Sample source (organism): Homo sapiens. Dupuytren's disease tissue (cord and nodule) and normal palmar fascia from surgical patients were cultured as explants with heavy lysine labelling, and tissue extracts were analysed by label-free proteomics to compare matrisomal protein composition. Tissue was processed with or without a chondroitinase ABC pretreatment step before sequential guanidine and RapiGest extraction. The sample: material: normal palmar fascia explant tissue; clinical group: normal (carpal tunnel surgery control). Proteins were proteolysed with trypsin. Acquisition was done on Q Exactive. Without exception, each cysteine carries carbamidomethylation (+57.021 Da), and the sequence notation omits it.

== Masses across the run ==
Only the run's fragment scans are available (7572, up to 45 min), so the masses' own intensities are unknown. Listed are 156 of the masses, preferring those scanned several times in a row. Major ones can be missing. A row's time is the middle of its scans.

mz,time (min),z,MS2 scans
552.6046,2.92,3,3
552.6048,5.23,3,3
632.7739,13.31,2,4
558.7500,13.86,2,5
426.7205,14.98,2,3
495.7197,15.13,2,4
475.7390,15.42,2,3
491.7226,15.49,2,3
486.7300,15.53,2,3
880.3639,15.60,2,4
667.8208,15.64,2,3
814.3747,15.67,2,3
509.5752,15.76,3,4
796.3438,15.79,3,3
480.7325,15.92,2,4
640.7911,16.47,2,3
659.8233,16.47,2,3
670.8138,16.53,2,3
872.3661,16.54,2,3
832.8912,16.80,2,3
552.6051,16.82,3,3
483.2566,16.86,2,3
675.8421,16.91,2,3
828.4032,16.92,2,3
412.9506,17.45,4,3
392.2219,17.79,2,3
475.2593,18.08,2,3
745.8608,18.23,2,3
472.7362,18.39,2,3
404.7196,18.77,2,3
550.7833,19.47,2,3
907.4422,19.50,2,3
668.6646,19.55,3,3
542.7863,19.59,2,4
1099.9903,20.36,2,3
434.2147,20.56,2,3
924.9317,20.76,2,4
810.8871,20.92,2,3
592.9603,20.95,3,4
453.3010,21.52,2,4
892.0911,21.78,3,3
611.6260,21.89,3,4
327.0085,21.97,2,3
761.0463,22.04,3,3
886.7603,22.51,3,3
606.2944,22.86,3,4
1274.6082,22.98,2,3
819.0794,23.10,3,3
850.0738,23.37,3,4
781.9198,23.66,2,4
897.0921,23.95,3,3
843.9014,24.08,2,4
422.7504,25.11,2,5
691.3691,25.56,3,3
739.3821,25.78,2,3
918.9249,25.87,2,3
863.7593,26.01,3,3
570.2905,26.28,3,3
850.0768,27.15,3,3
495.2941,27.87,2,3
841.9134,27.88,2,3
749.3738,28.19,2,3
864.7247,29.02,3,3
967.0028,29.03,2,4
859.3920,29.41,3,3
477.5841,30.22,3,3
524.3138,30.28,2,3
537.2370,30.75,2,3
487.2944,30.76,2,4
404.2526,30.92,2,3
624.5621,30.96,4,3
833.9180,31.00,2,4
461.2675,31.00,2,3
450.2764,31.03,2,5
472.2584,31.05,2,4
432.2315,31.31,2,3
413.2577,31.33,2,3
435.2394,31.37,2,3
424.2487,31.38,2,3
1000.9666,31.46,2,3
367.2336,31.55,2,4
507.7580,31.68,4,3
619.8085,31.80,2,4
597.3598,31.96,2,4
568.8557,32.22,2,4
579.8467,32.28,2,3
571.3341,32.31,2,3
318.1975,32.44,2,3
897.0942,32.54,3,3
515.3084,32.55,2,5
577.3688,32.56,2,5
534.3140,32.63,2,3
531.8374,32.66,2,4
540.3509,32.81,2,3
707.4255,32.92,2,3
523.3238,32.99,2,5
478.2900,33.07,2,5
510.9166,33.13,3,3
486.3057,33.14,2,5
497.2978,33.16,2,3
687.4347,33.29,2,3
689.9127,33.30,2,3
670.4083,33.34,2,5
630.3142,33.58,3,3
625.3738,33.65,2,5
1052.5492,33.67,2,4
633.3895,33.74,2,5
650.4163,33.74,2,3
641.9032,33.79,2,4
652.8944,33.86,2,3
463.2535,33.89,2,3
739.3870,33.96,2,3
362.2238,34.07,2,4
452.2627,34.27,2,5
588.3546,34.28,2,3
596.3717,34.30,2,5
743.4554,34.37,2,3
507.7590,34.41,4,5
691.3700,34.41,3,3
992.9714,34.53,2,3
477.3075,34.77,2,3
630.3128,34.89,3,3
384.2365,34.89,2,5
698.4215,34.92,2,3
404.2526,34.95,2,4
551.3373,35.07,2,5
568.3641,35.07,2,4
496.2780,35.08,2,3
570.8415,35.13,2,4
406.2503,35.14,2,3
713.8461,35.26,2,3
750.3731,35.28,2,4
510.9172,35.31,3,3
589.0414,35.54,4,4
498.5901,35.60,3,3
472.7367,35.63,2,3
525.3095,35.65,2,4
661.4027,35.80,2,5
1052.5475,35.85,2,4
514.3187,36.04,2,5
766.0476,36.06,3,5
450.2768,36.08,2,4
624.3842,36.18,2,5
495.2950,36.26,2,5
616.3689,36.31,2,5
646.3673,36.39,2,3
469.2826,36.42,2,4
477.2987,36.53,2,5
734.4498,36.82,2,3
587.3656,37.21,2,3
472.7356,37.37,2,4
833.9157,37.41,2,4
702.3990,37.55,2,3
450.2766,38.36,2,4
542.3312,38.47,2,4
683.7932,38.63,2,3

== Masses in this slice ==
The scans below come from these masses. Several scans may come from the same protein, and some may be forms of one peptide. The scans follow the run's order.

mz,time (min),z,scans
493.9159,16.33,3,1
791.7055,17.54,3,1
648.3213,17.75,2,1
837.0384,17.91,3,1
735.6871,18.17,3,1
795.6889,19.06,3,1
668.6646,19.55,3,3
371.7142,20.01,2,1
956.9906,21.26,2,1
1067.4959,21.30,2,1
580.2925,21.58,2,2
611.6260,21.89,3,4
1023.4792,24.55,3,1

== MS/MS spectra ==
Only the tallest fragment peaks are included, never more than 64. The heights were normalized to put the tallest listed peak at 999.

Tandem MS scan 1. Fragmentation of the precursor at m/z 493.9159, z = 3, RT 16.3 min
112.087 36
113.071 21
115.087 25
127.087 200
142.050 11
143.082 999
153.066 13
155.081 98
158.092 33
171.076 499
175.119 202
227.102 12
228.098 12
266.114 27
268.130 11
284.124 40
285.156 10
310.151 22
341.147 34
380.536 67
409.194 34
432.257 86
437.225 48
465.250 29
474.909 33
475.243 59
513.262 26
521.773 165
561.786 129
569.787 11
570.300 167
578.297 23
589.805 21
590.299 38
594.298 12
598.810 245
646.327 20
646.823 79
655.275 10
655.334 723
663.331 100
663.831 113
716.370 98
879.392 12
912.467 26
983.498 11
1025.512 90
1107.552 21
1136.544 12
Match: GP[+15.9949]P[+15.9949]GPP[+15.9949]GRP[+15.9949]GNSGIR
Estimated confidence: 75%
From: Collagen alpha-1(XII) chain (COL12A1, Q99715), if the peptide is right
Fragment assignments:
- y1, 175.119
- y4, 432.257
- y7, 716.370
- y9^2+, 465.250
- y10^2+, 521.773
- y11^2+, 570.300
- y12^2+, 598.810
- y13^2+, 655.334
- y13^3+, 437.225
- y14^3+, 474.909
- b2, 171.076
- b3, 284.124
- b4, 341.147
- y1-NH3, 158.092
- y9-NH3, 912.467
- y10-NH3, 1025.512
- y10-NH3^2+, 513.262
- y11-NH3^2+, 561.786
- y12-H2O^2+, 589.805
- y12-NH3^2+, 590.299
- y13-H2O^2+, 646.327
- y13-NH3^2+, 646.823
- b2-H2O, 153.066
- b3-H2O, 266.114
- a2, 143.082
- int(GP-CO), 127.087
- int(GP), 155.081
- int(P[+15.9949]P[+15.9949]), 227.102
- int(P[+15.9949]GP), 268.130
- int(P[+15.9949]GPP[+15.9949]GR), 594.298
- immonium R-NH3, 112.087

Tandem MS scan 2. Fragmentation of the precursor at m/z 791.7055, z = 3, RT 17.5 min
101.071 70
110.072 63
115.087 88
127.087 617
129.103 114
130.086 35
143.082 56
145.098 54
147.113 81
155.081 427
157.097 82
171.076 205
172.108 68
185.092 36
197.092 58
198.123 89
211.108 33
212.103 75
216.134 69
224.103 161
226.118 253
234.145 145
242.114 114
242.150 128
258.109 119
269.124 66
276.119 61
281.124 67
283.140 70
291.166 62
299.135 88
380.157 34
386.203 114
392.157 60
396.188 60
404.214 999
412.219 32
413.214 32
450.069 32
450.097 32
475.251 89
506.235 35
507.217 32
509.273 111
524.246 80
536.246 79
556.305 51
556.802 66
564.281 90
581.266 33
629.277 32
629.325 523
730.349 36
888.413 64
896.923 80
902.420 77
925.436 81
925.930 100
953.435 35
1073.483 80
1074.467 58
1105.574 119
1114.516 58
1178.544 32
Match: GPSGPQGP[+15.9949]GGPP[+15.9949]GPKGNSGEPGAP[+15.9949]GSK
Estimated confidence: 60%
From: Collagen alpha-1(I) chain (COL1A1, P02452), if the peptide is right
Fragment assignments:
- y1, 147.113
- y2, 234.145
- y3, 291.166
- y4, 404.214
- y5, 475.251
- y7, 629.325
- y10, 902.420
- y12, 1073.483
- y20^2+, 896.923
- y21^2+, 925.436
- b2, 155.081
- b3, 242.114
- b4, 299.135
- b5, 396.188
- b6, 524.246
- b7, 581.266
- y1-H2O, 129.103
- y1-NH3, 130.086
- y2-H2O, 216.134
- y4-H2O, 386.203
- y20-NH3^2+, 888.413
- b3-H2O, 224.103
- b4-H2O, 281.124
- b6-H2O, 506.235
- b6-NH3, 507.217
- a2, 127.087
- int(GP[+15.9949]-CO), 143.082
- int(PS-CO), 157.097
- int(GP[+15.9949]), 171.076
- int(PS), 185.092
- int(PQ-CO), 198.123
- int(PP[+15.9949]), 211.108
- int(GGP), 212.103
- int(PQ), 226.118
- int(P[+15.9949]GS), 258.109
- int(GPQ), 283.140
- immonium Q, 101.071
- y21^2+ isotope, 925.930

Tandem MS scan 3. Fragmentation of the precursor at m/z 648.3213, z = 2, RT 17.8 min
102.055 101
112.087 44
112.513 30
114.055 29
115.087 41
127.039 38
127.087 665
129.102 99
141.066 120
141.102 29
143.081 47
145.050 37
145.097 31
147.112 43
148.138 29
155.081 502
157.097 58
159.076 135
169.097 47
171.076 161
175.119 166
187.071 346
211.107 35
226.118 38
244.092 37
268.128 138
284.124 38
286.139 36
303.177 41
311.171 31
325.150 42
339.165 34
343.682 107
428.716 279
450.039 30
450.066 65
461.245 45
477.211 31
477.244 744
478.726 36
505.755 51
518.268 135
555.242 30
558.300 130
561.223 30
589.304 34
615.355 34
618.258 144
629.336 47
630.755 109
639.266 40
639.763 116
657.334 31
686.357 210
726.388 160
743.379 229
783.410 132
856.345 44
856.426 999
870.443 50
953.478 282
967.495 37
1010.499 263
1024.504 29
Match: GEVGPP[+15.9949]GPAGSAGAR
Estimated confidence: 90%
From: Collagen alpha-1(II) chain (COL2A1, P02458)
Fragment assignments:
- y1, 175.119
- y3, 303.177
- y5, 461.245
- y6, 518.268
- y7, 589.304
- y8, 686.357
- y8^2+, 343.682
- y9, 743.379
- y10, 856.426
- y10^2+, 428.716
- y11, 953.478
- y11^2+, 477.244
- y12, 1010.499
- y12^2+, 505.755
- b2, 187.071
- b3, 286.139
- b3-H2O, 268.128
- b4-H2O, 325.150
- a2, 159.076
- int(GP-CO), 127.087
- int(VG-CO), 129.102
- int(PA-CO), 141.102
- int(P[+15.9949]G-CO), 143.081
- int(GP), 155.081
- int(VG), 157.097
- int(PA), 169.097
- int(P[+15.9949]G), 171.076
- int(PP[+15.9949]), 211.107
- int(GPA), 226.118
- int(P[+15.9949]GPA), 339.165
- immonium E, 102.055
- immonium R-NH3, 112.087

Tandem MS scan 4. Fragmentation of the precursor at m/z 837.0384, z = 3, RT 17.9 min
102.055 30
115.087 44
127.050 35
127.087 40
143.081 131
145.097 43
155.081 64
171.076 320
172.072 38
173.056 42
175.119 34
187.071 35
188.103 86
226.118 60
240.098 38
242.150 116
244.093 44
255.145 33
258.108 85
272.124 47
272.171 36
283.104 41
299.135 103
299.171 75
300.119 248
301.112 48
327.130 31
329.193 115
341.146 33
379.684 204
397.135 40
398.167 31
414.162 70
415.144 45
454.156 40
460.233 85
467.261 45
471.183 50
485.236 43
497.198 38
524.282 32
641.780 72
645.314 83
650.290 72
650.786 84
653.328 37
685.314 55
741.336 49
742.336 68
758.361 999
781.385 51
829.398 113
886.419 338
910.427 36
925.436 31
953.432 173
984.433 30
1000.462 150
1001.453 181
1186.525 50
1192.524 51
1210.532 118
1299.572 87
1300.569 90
Match: GDAGP[+15.9949]AGPKGEP[+15.9949]GSP[+15.9949]GENGAP[+15.9949]GQMGPR
Estimated confidence: 55%
Alternatives: GDAGPAGP[+15.9949]KGEP[+15.9949]GSP[+15.9949]GENGAP[+15.9949]GQMGPR (prob. 15%)
Same sequence; the site is what is uncertain.
From: Collagen alpha-1(I) chain (COL1A1, P02452), if the peptide is right
Fragment assignments, taking the likeliest candidate:
- y1, 175.119
- y2, 272.171
- y3, 329.193
- y4, 460.233
- y6, 645.314
- y7, 758.361
- y7^2+, 379.684
- y8, 829.398
- y9, 886.419
- y10, 1000.462
- y12, 1186.525
- y13, 1299.572
- y13^2+, 650.290
- b2, 173.056
- b3, 244.093
- b4, 301.112
- b5, 414.162
- b11, 953.432
- b14, 1210.532
- y2-NH3, 255.145
- y7-NH3, 741.336
- y13-NH3^2+, 641.780
- b4-H2O, 283.104
- b14-H2O, 1192.524
- a11, 925.436
- int(GP-CO), 127.087
- int(GP[+15.9949]-CO), 143.081
- int(GP), 155.081
- int(GP[+15.9949]), 171.076
- int(NG), 172.072
- int(DA), 187.071
- int(AGP), 226.118
- int(P[+15.9949]GS-H2O), 240.098
- int(P[+15.9949]GS), 258.108
- int(P[+15.9949]GQ), 299.135
- int(GEP[+15.9949]), 300.119
- int(P[+15.9949]AGPK), 467.261
- int(P[+15.9949]GENG), 471.183
- int(P[+15.9949]AGPKG), 524.282
- immonium E, 102.055
- y13^2+ isotope, 650.786
- y13 isotope, 1300.569

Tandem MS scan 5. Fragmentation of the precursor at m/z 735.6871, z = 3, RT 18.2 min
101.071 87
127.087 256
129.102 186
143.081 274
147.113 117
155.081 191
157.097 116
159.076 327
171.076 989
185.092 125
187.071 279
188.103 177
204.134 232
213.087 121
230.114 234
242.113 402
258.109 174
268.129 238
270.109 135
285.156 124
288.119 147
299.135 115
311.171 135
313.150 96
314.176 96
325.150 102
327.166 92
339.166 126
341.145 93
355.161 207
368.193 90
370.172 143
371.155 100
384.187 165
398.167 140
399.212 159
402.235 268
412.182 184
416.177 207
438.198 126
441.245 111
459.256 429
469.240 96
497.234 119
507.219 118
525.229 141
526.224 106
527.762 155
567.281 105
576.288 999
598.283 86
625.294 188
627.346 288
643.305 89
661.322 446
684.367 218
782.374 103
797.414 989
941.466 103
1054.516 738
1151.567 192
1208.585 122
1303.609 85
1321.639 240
Match: GETGAVGAP[+15.9949]GAP[+15.9949]GPP[+15.9949]GSP[+15.9949]GPAGPTGK
Estimated confidence: 70%
From: Collagen alpha-1(II) chain (COL2A1, P02458), if the peptide is right
Fragment assignments:
- y1, 147.113
- y2, 204.134
- y4, 402.235
- y5, 459.256
- y7, 627.346
- y7^2+, 314.176
- y8, 684.367
- y9, 797.414
- y9^2+, 399.212
- y11, 941.466
- y12, 1054.516
- y12^2+, 527.762
- y13, 1151.567
- y13^2+, 576.288
- y14, 1208.585
- y15, 1321.639
- y15^2+, 661.322
- b2, 187.071
- b3, 288.119
- b5, 416.177
- b8, 643.305
- y1-H2O, 129.102
- y5-H2O, 441.245
- y13-H2O^2+, 567.281
- b3-H2O, 270.109
- b5-H2O, 398.167
- b6-H2O, 497.234
- b8-H2O, 625.294
- a2, 159.076
- int(GP-CO), 127.087
- int(P[+15.9949]G-CO), 143.081
- int(GP), 155.081
- int(VG), 157.097
- int(P[+15.9949]G), 171.076
- int(AP[+15.9949]), 185.092
- int(TGA), 230.114
- int(GAP[+15.9949]), 242.113
- int(P[+15.9949]GS), 258.109
- int(P[+15.9949]GP), 268.129
- int(GAVG), 285.156
- int(GAP[+15.9949]G), 299.135
- int(AP[+15.9949]GA), 313.150
- int(GPP[+15.9949]G), 325.150
- int(AGPT), 327.166
- int(AP[+15.9949]GP), 339.166
- int(P[+15.9949]GAP[+15.9949]), 355.161
- int(P[+15.9949]GSP[+15.9949]), 371.155
- int(P[+15.9949]GAP[+15.9949]G), 412.182
- int(P[+15.9949]GPP[+15.9949]G), 438.198
- int(P[+15.9949]GPP[+15.9949]GS), 525.229

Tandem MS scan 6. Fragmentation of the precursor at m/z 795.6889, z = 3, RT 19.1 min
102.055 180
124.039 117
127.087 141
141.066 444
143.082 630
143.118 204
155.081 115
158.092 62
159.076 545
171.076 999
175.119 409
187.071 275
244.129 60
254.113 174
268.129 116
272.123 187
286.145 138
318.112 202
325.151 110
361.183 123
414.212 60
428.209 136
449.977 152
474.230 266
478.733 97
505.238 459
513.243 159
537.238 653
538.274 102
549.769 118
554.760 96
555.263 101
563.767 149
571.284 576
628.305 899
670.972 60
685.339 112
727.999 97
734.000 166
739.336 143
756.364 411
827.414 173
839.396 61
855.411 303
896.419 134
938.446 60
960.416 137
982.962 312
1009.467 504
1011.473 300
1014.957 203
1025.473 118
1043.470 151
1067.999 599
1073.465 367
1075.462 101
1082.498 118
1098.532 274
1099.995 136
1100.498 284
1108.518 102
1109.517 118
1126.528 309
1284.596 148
Match: GEP[+15.9949]GP[+15.9949]GGRP[+15.9949]GFPGTP[+15.9949]GM[+15.9949]QGPP[+15.9949]GER
Estimated confidence: 15%
Alternatives: GEP[+15.9949]GP[+15.9949]GGRPGFP[+15.9949]GTP[+15.9949]GM[+15.9949]QGPP[+15.9949]GER (prob. 10%); GEP[+15.9949]GPGGRP[+15.9949]GFP[+15.9949]GTP[+15.9949]GM[+15.9949]QGPP[+15.9949]GER (prob. 10%)
Same sequence; the site is what is uncertain.
From: Collagen alpha-1(XII) chain (COL12A1, Q99715), if the peptide is right
Fragment assignments, taking the likeliest candidate:
- y1, 175.119
- y3, 361.183
- y4, 474.230
- y5, 571.284
- y5^2+, 286.145
- y6, 628.305
- y7, 756.364
- y9, 960.416
- y10, 1073.465
- y10^2+, 537.238
- y20^2+, 1014.957
- y21^2+, 1043.470
- y22^2+, 1099.995
- b2, 187.071
- y1-NH3, 158.092
- y7-NH3, 739.336
- y8-CH4SO, 839.396
- y9-CH4SO, 896.419
- y10-CH4SO, 1009.467
- y10-CH4SO^2+, 505.238
- y20-CH4SO^2+, 982.962
- y21-CH4SO^2+, 1011.473
- y22-CH4SO^2+, 1067.999
- a2, 159.076
- a3, 272.123
- int(GPP[+15.9949]), 268.129
- int(P[+15.9949]GM[+15.9949]), 318.112
- int(GPP[+15.9949]G), 325.151
- immonium E, 102.055
- y22^2+ isotope, 1100.498

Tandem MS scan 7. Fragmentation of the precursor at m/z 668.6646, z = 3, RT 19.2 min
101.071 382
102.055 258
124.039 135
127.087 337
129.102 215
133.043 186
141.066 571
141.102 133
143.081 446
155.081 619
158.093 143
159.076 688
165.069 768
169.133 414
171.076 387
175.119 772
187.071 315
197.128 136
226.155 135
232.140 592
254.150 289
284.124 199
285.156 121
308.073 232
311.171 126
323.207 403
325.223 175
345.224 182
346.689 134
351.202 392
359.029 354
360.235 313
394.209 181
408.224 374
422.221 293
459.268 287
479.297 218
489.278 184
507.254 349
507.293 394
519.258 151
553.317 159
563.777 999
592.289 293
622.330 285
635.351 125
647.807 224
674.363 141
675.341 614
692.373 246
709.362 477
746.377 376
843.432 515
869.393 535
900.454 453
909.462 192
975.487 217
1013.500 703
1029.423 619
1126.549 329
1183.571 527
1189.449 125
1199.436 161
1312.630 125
Match: GEPGPVGVQGP[+15.9949]P[+15.9949]GPAGEEGKR
Estimated confidence: 75%
From: Collagen alpha-1(I) chain (COL1A1, P02452), if the peptide is right
Fragment assignments:
- y1, 175.119
- y3, 360.235
- y4, 489.278
- y6, 675.341
- y7, 746.377
- y8, 843.432
- y8^2+, 422.221
- y9, 900.454
- y10, 1013.500
- y10^2+, 507.254
- y11, 1126.549
- y11^2+, 563.777
- y12, 1183.571
- y12^2+, 592.289
- y19^2+, 909.462
- b2, 187.071
- b3, 284.124
- y1-NH3, 158.093
- y13-NH3^2+, 647.807
- b6-H2O, 519.258
- a2, 159.076
- int(PG-CO), 127.087
- int(GP[+15.9949]-CO), 143.081
- int(PG), 155.081
- int(PV-CO), 169.133
- int(GP[+15.9949]), 171.076
- int(PV), 197.128
- int(GPV), 254.150
- int(GVQ), 285.156
- int(GPVG), 311.171
- int(PGPV), 351.202
- int(PGPVG), 408.224
- int(PGPVGV), 507.293
- immonium Q, 101.071
- immonium E, 102.055

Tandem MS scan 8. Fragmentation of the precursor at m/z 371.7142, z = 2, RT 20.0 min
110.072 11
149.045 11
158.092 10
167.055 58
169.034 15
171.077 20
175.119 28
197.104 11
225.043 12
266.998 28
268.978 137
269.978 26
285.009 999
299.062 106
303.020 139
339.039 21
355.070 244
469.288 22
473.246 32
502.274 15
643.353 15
Match: VPTAAGAR
Estimated confidence: 55%
From: Transmembrane protein 229A (TMEM229A, B2RXF0), if the peptide is right
Fragment assignments:
- y1, 175.119
- y7, 643.353
- y1-NH3, 158.092

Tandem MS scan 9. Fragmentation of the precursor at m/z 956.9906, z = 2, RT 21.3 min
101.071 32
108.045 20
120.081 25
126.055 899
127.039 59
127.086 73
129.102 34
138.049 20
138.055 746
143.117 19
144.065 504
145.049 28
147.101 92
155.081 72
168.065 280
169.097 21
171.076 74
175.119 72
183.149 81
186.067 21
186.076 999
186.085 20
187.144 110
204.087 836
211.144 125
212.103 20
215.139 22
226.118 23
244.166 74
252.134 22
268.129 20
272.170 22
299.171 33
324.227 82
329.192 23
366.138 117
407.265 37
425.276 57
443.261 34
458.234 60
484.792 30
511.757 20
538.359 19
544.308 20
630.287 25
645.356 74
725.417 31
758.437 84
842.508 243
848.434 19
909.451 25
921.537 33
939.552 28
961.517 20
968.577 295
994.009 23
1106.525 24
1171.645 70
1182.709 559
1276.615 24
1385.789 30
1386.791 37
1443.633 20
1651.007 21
Match: TLPILTTQAPK + O-linked sugar of composition HexNAc2Hex2 (+730.264 Da) (site open)
Estimated confidence: 90%
From: Collagen alpha-1(XII) chain (COL12A1, Q99715)
Fragment assignments:
- y2, 244.166
- y4, 443.261
- y5, 544.308
- y6, 645.356
- y7, 758.437
- y9, 968.577
- y9^2+, 484.792
- b2, 215.139
- b4, 425.276
- b5, 538.359
- b9, 939.552
- y1-H2O, 129.102
- b4-H2O, 407.265
- b9-H2O, 921.537
- a2, 187.144
- oxonium HexNAc fragment, 138.055
- oxonium HexNAc fragment, 144.065
- oxonium HexNAc-2H2O, 168.065
- oxonium HexNAc-H2O, 186.076
- oxonium HexNAc, 204.087
- oxonium HexHexNAc, 366.138
- Y0, 1182.709
- Y1, 1385.789
- int(AP), 169.097
- int(LP-CO), 183.149
- int(LP), 211.144
- int(LPI), 324.227
- immonium Q, 101.071
- Y1 isotope, 1386.791

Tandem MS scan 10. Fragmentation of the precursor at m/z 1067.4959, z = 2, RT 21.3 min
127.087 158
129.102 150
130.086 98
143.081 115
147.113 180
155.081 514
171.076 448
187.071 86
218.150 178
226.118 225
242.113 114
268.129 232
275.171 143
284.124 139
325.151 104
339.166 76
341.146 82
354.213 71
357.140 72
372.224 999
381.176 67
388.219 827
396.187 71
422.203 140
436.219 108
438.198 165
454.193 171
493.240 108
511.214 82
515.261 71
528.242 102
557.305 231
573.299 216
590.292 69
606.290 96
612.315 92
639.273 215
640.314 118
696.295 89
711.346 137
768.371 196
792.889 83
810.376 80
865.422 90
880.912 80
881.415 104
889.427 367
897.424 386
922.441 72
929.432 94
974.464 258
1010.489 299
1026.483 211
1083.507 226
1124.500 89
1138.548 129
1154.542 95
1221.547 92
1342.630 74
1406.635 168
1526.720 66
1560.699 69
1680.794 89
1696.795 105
Match: GEPGPP[+15.9949]GPAGFAGPP[+15.9949]GADGQP[+15.9949]GAK
Estimated confidence: 45%
Alternatives: GEPGPP[+15.9949]GP[+15.9949]AGFAGPP[+15.9949]GADGQPGAK (prob. 10%); GEP[+15.9949]GPPGPAGFAGPP[+15.9949]GADGQP[+15.9949]GAK (prob. 5%)
Same sequence; the site is what is uncertain.
From: Collagen alpha-1(I) chain (COL1A1, P02452), if the peptide is right
Fragment assignments, taking the likeliest candidate:
- y1, 147.113
- y2, 218.150
- y3, 275.171
- y4, 388.219
- y6, 573.299
- y10, 929.432
- y11, 1026.483
- y12, 1083.507
- y13, 1154.542
- y17, 1526.720
- y19, 1696.795
- y20^2+, 897.424
- y22^2+, 974.464
- b2, 187.071
- b3, 284.124
- b4, 341.146
- b5, 438.198
- y1-H2O, 129.102
- y1-NH3, 130.086
- int(GPA), 226.118
- int(P[+15.9949]GA), 242.113
- int(GPP[+15.9949]), 268.129
- int(GPP[+15.9949]G), 325.151
- int(P[+15.9949]GPA), 339.166
- int(P[+15.9949]GAD), 357.140
- int(EPGP), 381.176
- int(P[+15.9949]GPAG), 396.187
- int(PGPP[+15.9949]G), 422.203
- int(PP[+15.9949]GPA), 436.219
- int(PP[+15.9949]GAD), 454.193
- int(PP[+15.9949]GPAG), 493.240
- int(PP[+15.9949]GADG), 511.214

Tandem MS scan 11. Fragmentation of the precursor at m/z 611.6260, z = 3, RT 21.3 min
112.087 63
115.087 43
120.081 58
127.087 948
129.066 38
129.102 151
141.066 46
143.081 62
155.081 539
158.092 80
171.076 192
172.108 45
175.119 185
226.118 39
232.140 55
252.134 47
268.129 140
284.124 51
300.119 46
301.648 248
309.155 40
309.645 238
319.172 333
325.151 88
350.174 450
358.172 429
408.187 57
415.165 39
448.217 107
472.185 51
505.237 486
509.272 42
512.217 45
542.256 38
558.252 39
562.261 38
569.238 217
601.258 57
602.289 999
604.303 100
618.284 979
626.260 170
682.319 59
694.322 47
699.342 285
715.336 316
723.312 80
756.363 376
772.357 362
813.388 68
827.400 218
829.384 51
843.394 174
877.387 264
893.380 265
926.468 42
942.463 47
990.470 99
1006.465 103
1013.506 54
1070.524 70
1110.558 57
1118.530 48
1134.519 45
Match: GPP[+15.9949]GPM[+15.9949]GPPGLAGPP[+15.9949]GESGR
Estimated confidence: 30%
Alternatives: GPP[+15.9949]GP[+15.9949]MGPPGLAGPP[+15.9949]GESGR (prob. 25%); GP[+15.9949]P[+15.9949]GPMGPPGLAGPP[+15.9949]GESGR (prob. 5%)
Same sequence; the site is what is uncertain.
From: Collagen alpha-1(I) chain (COL1A1, P02452), if the peptide is right
Fragment assignments, taking the likeliest candidate:
- y1, 175.119
- y2, 232.140
- y3, 319.172
- y4, 448.217
- y5, 505.237
- y6, 618.284
- y6^2+, 309.645
- y7, 715.336
- y7^2+, 358.172
- y8, 772.357
- y9, 843.394
- y11, 1013.506
- y12, 1110.558
- y13^2+, 604.303
- b2, 155.081
- b3, 268.129
- b4, 325.151
- b6, 569.238
- b7, 626.260
- b8, 723.312
- b10, 877.387
- b11, 990.470
- b13, 1118.530
- y1-NH3, 158.092
- y6-NH3, 601.258
- b7-CH4SO, 562.261
- b9-CH4SO, 756.363
- b10-CH4SO, 813.388
- b11-CH4SO, 926.468
- a2, 127.087
- int(AG), 129.066
- int(P[+15.9949]G-CO), 143.081
- int(P[+15.9949]G), 171.076
- int(AGP), 226.118
- int(GPP), 252.134
- int(P[+15.9949]GE), 300.119
- int(GPPG), 309.155
- int(P[+15.9949]GPM[+15.9949]), 415.165
- int(P[+15.9949]GPM[+15.9949]G), 472.185
- int(PP[+15.9949]GPM[+15.9949]), 512.217
- immonium R-NH3, 112.087

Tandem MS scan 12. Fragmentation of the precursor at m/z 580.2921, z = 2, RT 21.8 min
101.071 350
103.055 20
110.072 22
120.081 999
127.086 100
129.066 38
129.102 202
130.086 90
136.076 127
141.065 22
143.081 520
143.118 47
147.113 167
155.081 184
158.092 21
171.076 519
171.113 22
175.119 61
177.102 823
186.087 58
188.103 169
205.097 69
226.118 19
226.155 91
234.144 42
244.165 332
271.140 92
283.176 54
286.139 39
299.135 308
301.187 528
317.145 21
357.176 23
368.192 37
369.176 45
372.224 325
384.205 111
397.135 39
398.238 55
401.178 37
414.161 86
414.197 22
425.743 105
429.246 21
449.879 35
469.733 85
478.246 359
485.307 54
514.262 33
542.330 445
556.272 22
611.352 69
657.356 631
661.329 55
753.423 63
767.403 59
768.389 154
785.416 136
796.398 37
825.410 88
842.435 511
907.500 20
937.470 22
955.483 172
Match: GFP[+15.9949]GQDGLAGPK
Estimated confidence: 90%
From: Collagen alpha-1(II) chain (COL2A1, P02458)
Fragment assignments:
- y1, 147.113
- y2, 244.165
- y3, 301.187
- y4, 372.224
- y5, 485.307
- y6, 542.330
- y7, 657.356
- y8, 785.416
- y9, 842.435
- y10, 955.483
- y10^2+, 478.246
- b2, 205.097
- y1-H2O, 129.102
- y1-NH3, 130.086
- y2-H2O, 226.155
- y3-H2O, 283.176
- y8-H2O, 767.403
- y8-NH3, 768.389
- y8-H2O^2+, 384.205
- y9-NH3, 825.410
- y10-H2O, 937.470
- y10-NH3^2+, 469.733
- a2, 177.102
- int(GP-CO), 127.086
- int(AG), 129.066
- int(P[+15.9949]G-CO), 143.081
- int(GL-CO), 143.118
- int(GP), 155.081
- int(GQ-CO), 158.092
- int(P[+15.9949]G), 171.076
- int(GL), 171.113
- int(GQ), 186.087
- int(AGP), 226.118
- int(DGL), 286.139
- int(P[+15.9949]GQ), 299.135
- int(DGLA), 357.176
- int(P[+15.9949]GQD), 414.161
- int(QDGL), 414.197
- immonium Q, 101.071
- immonium F, 120.081

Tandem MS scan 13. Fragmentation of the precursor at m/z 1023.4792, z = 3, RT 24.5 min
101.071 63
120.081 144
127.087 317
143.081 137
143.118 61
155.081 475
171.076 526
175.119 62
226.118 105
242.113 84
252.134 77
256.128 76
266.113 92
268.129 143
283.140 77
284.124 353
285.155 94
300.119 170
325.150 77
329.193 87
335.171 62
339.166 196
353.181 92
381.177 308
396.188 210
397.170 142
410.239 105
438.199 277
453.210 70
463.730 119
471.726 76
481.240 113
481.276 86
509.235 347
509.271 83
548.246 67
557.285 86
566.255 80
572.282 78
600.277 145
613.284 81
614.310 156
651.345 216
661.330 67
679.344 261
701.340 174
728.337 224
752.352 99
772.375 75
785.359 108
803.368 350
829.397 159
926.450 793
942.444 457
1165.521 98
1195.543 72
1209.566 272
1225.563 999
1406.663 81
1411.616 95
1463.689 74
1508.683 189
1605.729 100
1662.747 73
Match: GLP[+15.9949]GPP[+15.9949]GAP[+15.9949]GPQGFQGPPGEPGEP[+15.9949]GASGPMGPR
Estimated confidence: 20%
Alternatives: GLP[+15.9949]GPP[+15.9949]GAP[+15.9949]GPQGFQGPPGEP[+15.9949]GEPGASGPMGPR (prob. 15%)
Same sequence; the site is what is uncertain.
From: Collagen alpha-1(I) chain (COL1A1, P02452), if the peptide is right
Fragment assignments, taking the likeliest candidate:
- y1, 175.119
- y3, 329.193
- y5, 557.285
- y6, 614.310
- y7, 701.340
- y8, 772.375
- y9, 829.397
- y10, 942.444
- y10^2+, 471.726
- y13, 1225.563
- y13^2+, 613.284
- y15, 1411.616
- y16, 1508.683
- y17, 1605.729
- y17^2+, 803.368
- y18, 1662.747
- y25^2+, 1195.543
- b8, 679.344
- b15, 1406.663
- b16, 1463.689
- b8-H2O, 661.330
- a2, 143.118
- a8, 651.345
- int(P[+15.9949]GA), 242.113
- int(GPP), 252.134
- int(PGE-H2O), 266.113
- int(P[+15.9949]GP), 268.129
- int(GPQ), 283.140
- int(PGE), 284.124
- int(GEP[+15.9949]), 300.119
- int(GPP[+15.9949]G), 325.150
- int(PP[+15.9949]GA), 339.166
- int(P[+15.9949]GPP[+15.9949]), 381.177
- int(P[+15.9949]GPQ), 396.188
- int(PGEP[+15.9949]), 397.170
- int(P[+15.9949]GPP[+15.9949]G), 438.199
- int(P[+15.9949]GPQG), 453.210
- int(P[+15.9949]GPP[+15.9949]GA), 509.235
- int(P[+15.9949]GPQGF), 600.277
- immonium Q, 101.071
- immonium F, 120.081

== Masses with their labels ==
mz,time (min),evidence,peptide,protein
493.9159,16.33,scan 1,GP[+15.9949]P[+15.9949]GPP[+15.9949]GRP[+15.9949]GNSGIR (uncertain),"COL12A1, if the peptide is right"
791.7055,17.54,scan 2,GPSGPQGP[+15.9949]GGPP[+15.9949]GPKGNSGEPGAP[+15.9949]GSK (uncertain),"COL1A1, if the peptide is right"
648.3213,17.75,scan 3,GEVGPP[+15.9949]GPAGSAGAR,COL2A1
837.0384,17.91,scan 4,GDAGP[+15.9949]AGPKGEP[+15.9949]GSP[+15.9949]GENGAP[+15.9949]GQMGPR (uncertain),"COL1A1, if the peptide is right"
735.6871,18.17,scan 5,GETGAVGAP[+15.9949]GAP[+15.9949]GPP[+15.9949]GSP[+15.9949]GPAGPTGK (uncertain),"COL2A1, if the peptide is right"
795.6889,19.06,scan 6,GEP[+15.9949]GP[+15.9949]GGRP[+15.9949]GFPGTP[+15.9949]GM[+15.9949]QGPP[+15.9949]GER (only a guess),"COL12A1, if the peptide is right"
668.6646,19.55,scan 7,GEPGPVGVQGP[+15.9949]P[+15.9949]GPAGEEGKR (uncertain),"COL1A1, if the peptide is right"
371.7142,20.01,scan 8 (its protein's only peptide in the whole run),VPTAAGAR (uncertain),"TMEM229A, if the peptide is right (rests on one peptide)"
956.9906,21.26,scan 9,TLPILTTQAPK with O-linked sugar of composition HexNAc2Hex2 (+730.264 Da) (unlocalised),COL12A1
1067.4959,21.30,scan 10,GEPGPP[+15.9949]GPAGFAGPP[+15.9949]GADGQP[+15.9949]GAK (only a guess),"COL1A1, if the peptide is right"
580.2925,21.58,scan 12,GFP[+15.9949]GQDGLAGPK,COL2A1
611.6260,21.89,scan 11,GPP[+15.9949]GPM[+15.9949]GPPGLAGPP[+15.9949]GESGR (only a guess),"COL1A1, if the peptide is right"
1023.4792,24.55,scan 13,GLP[+15.9949]GPP[+15.9949]GAP[+15.9949]GPQGFQGPPGEPGEP[+15.9949]GASGPMGPR (only a guess),"COL1A1, if the peptide is right"

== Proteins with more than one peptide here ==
- Scans 3 and 12: 2 peptides of Collagen alpha-1(II) chain (COL2A1, P02458). These scans cover residues 516-527 and 804-818 of its 1487 residues. Scan 5 may belong here too.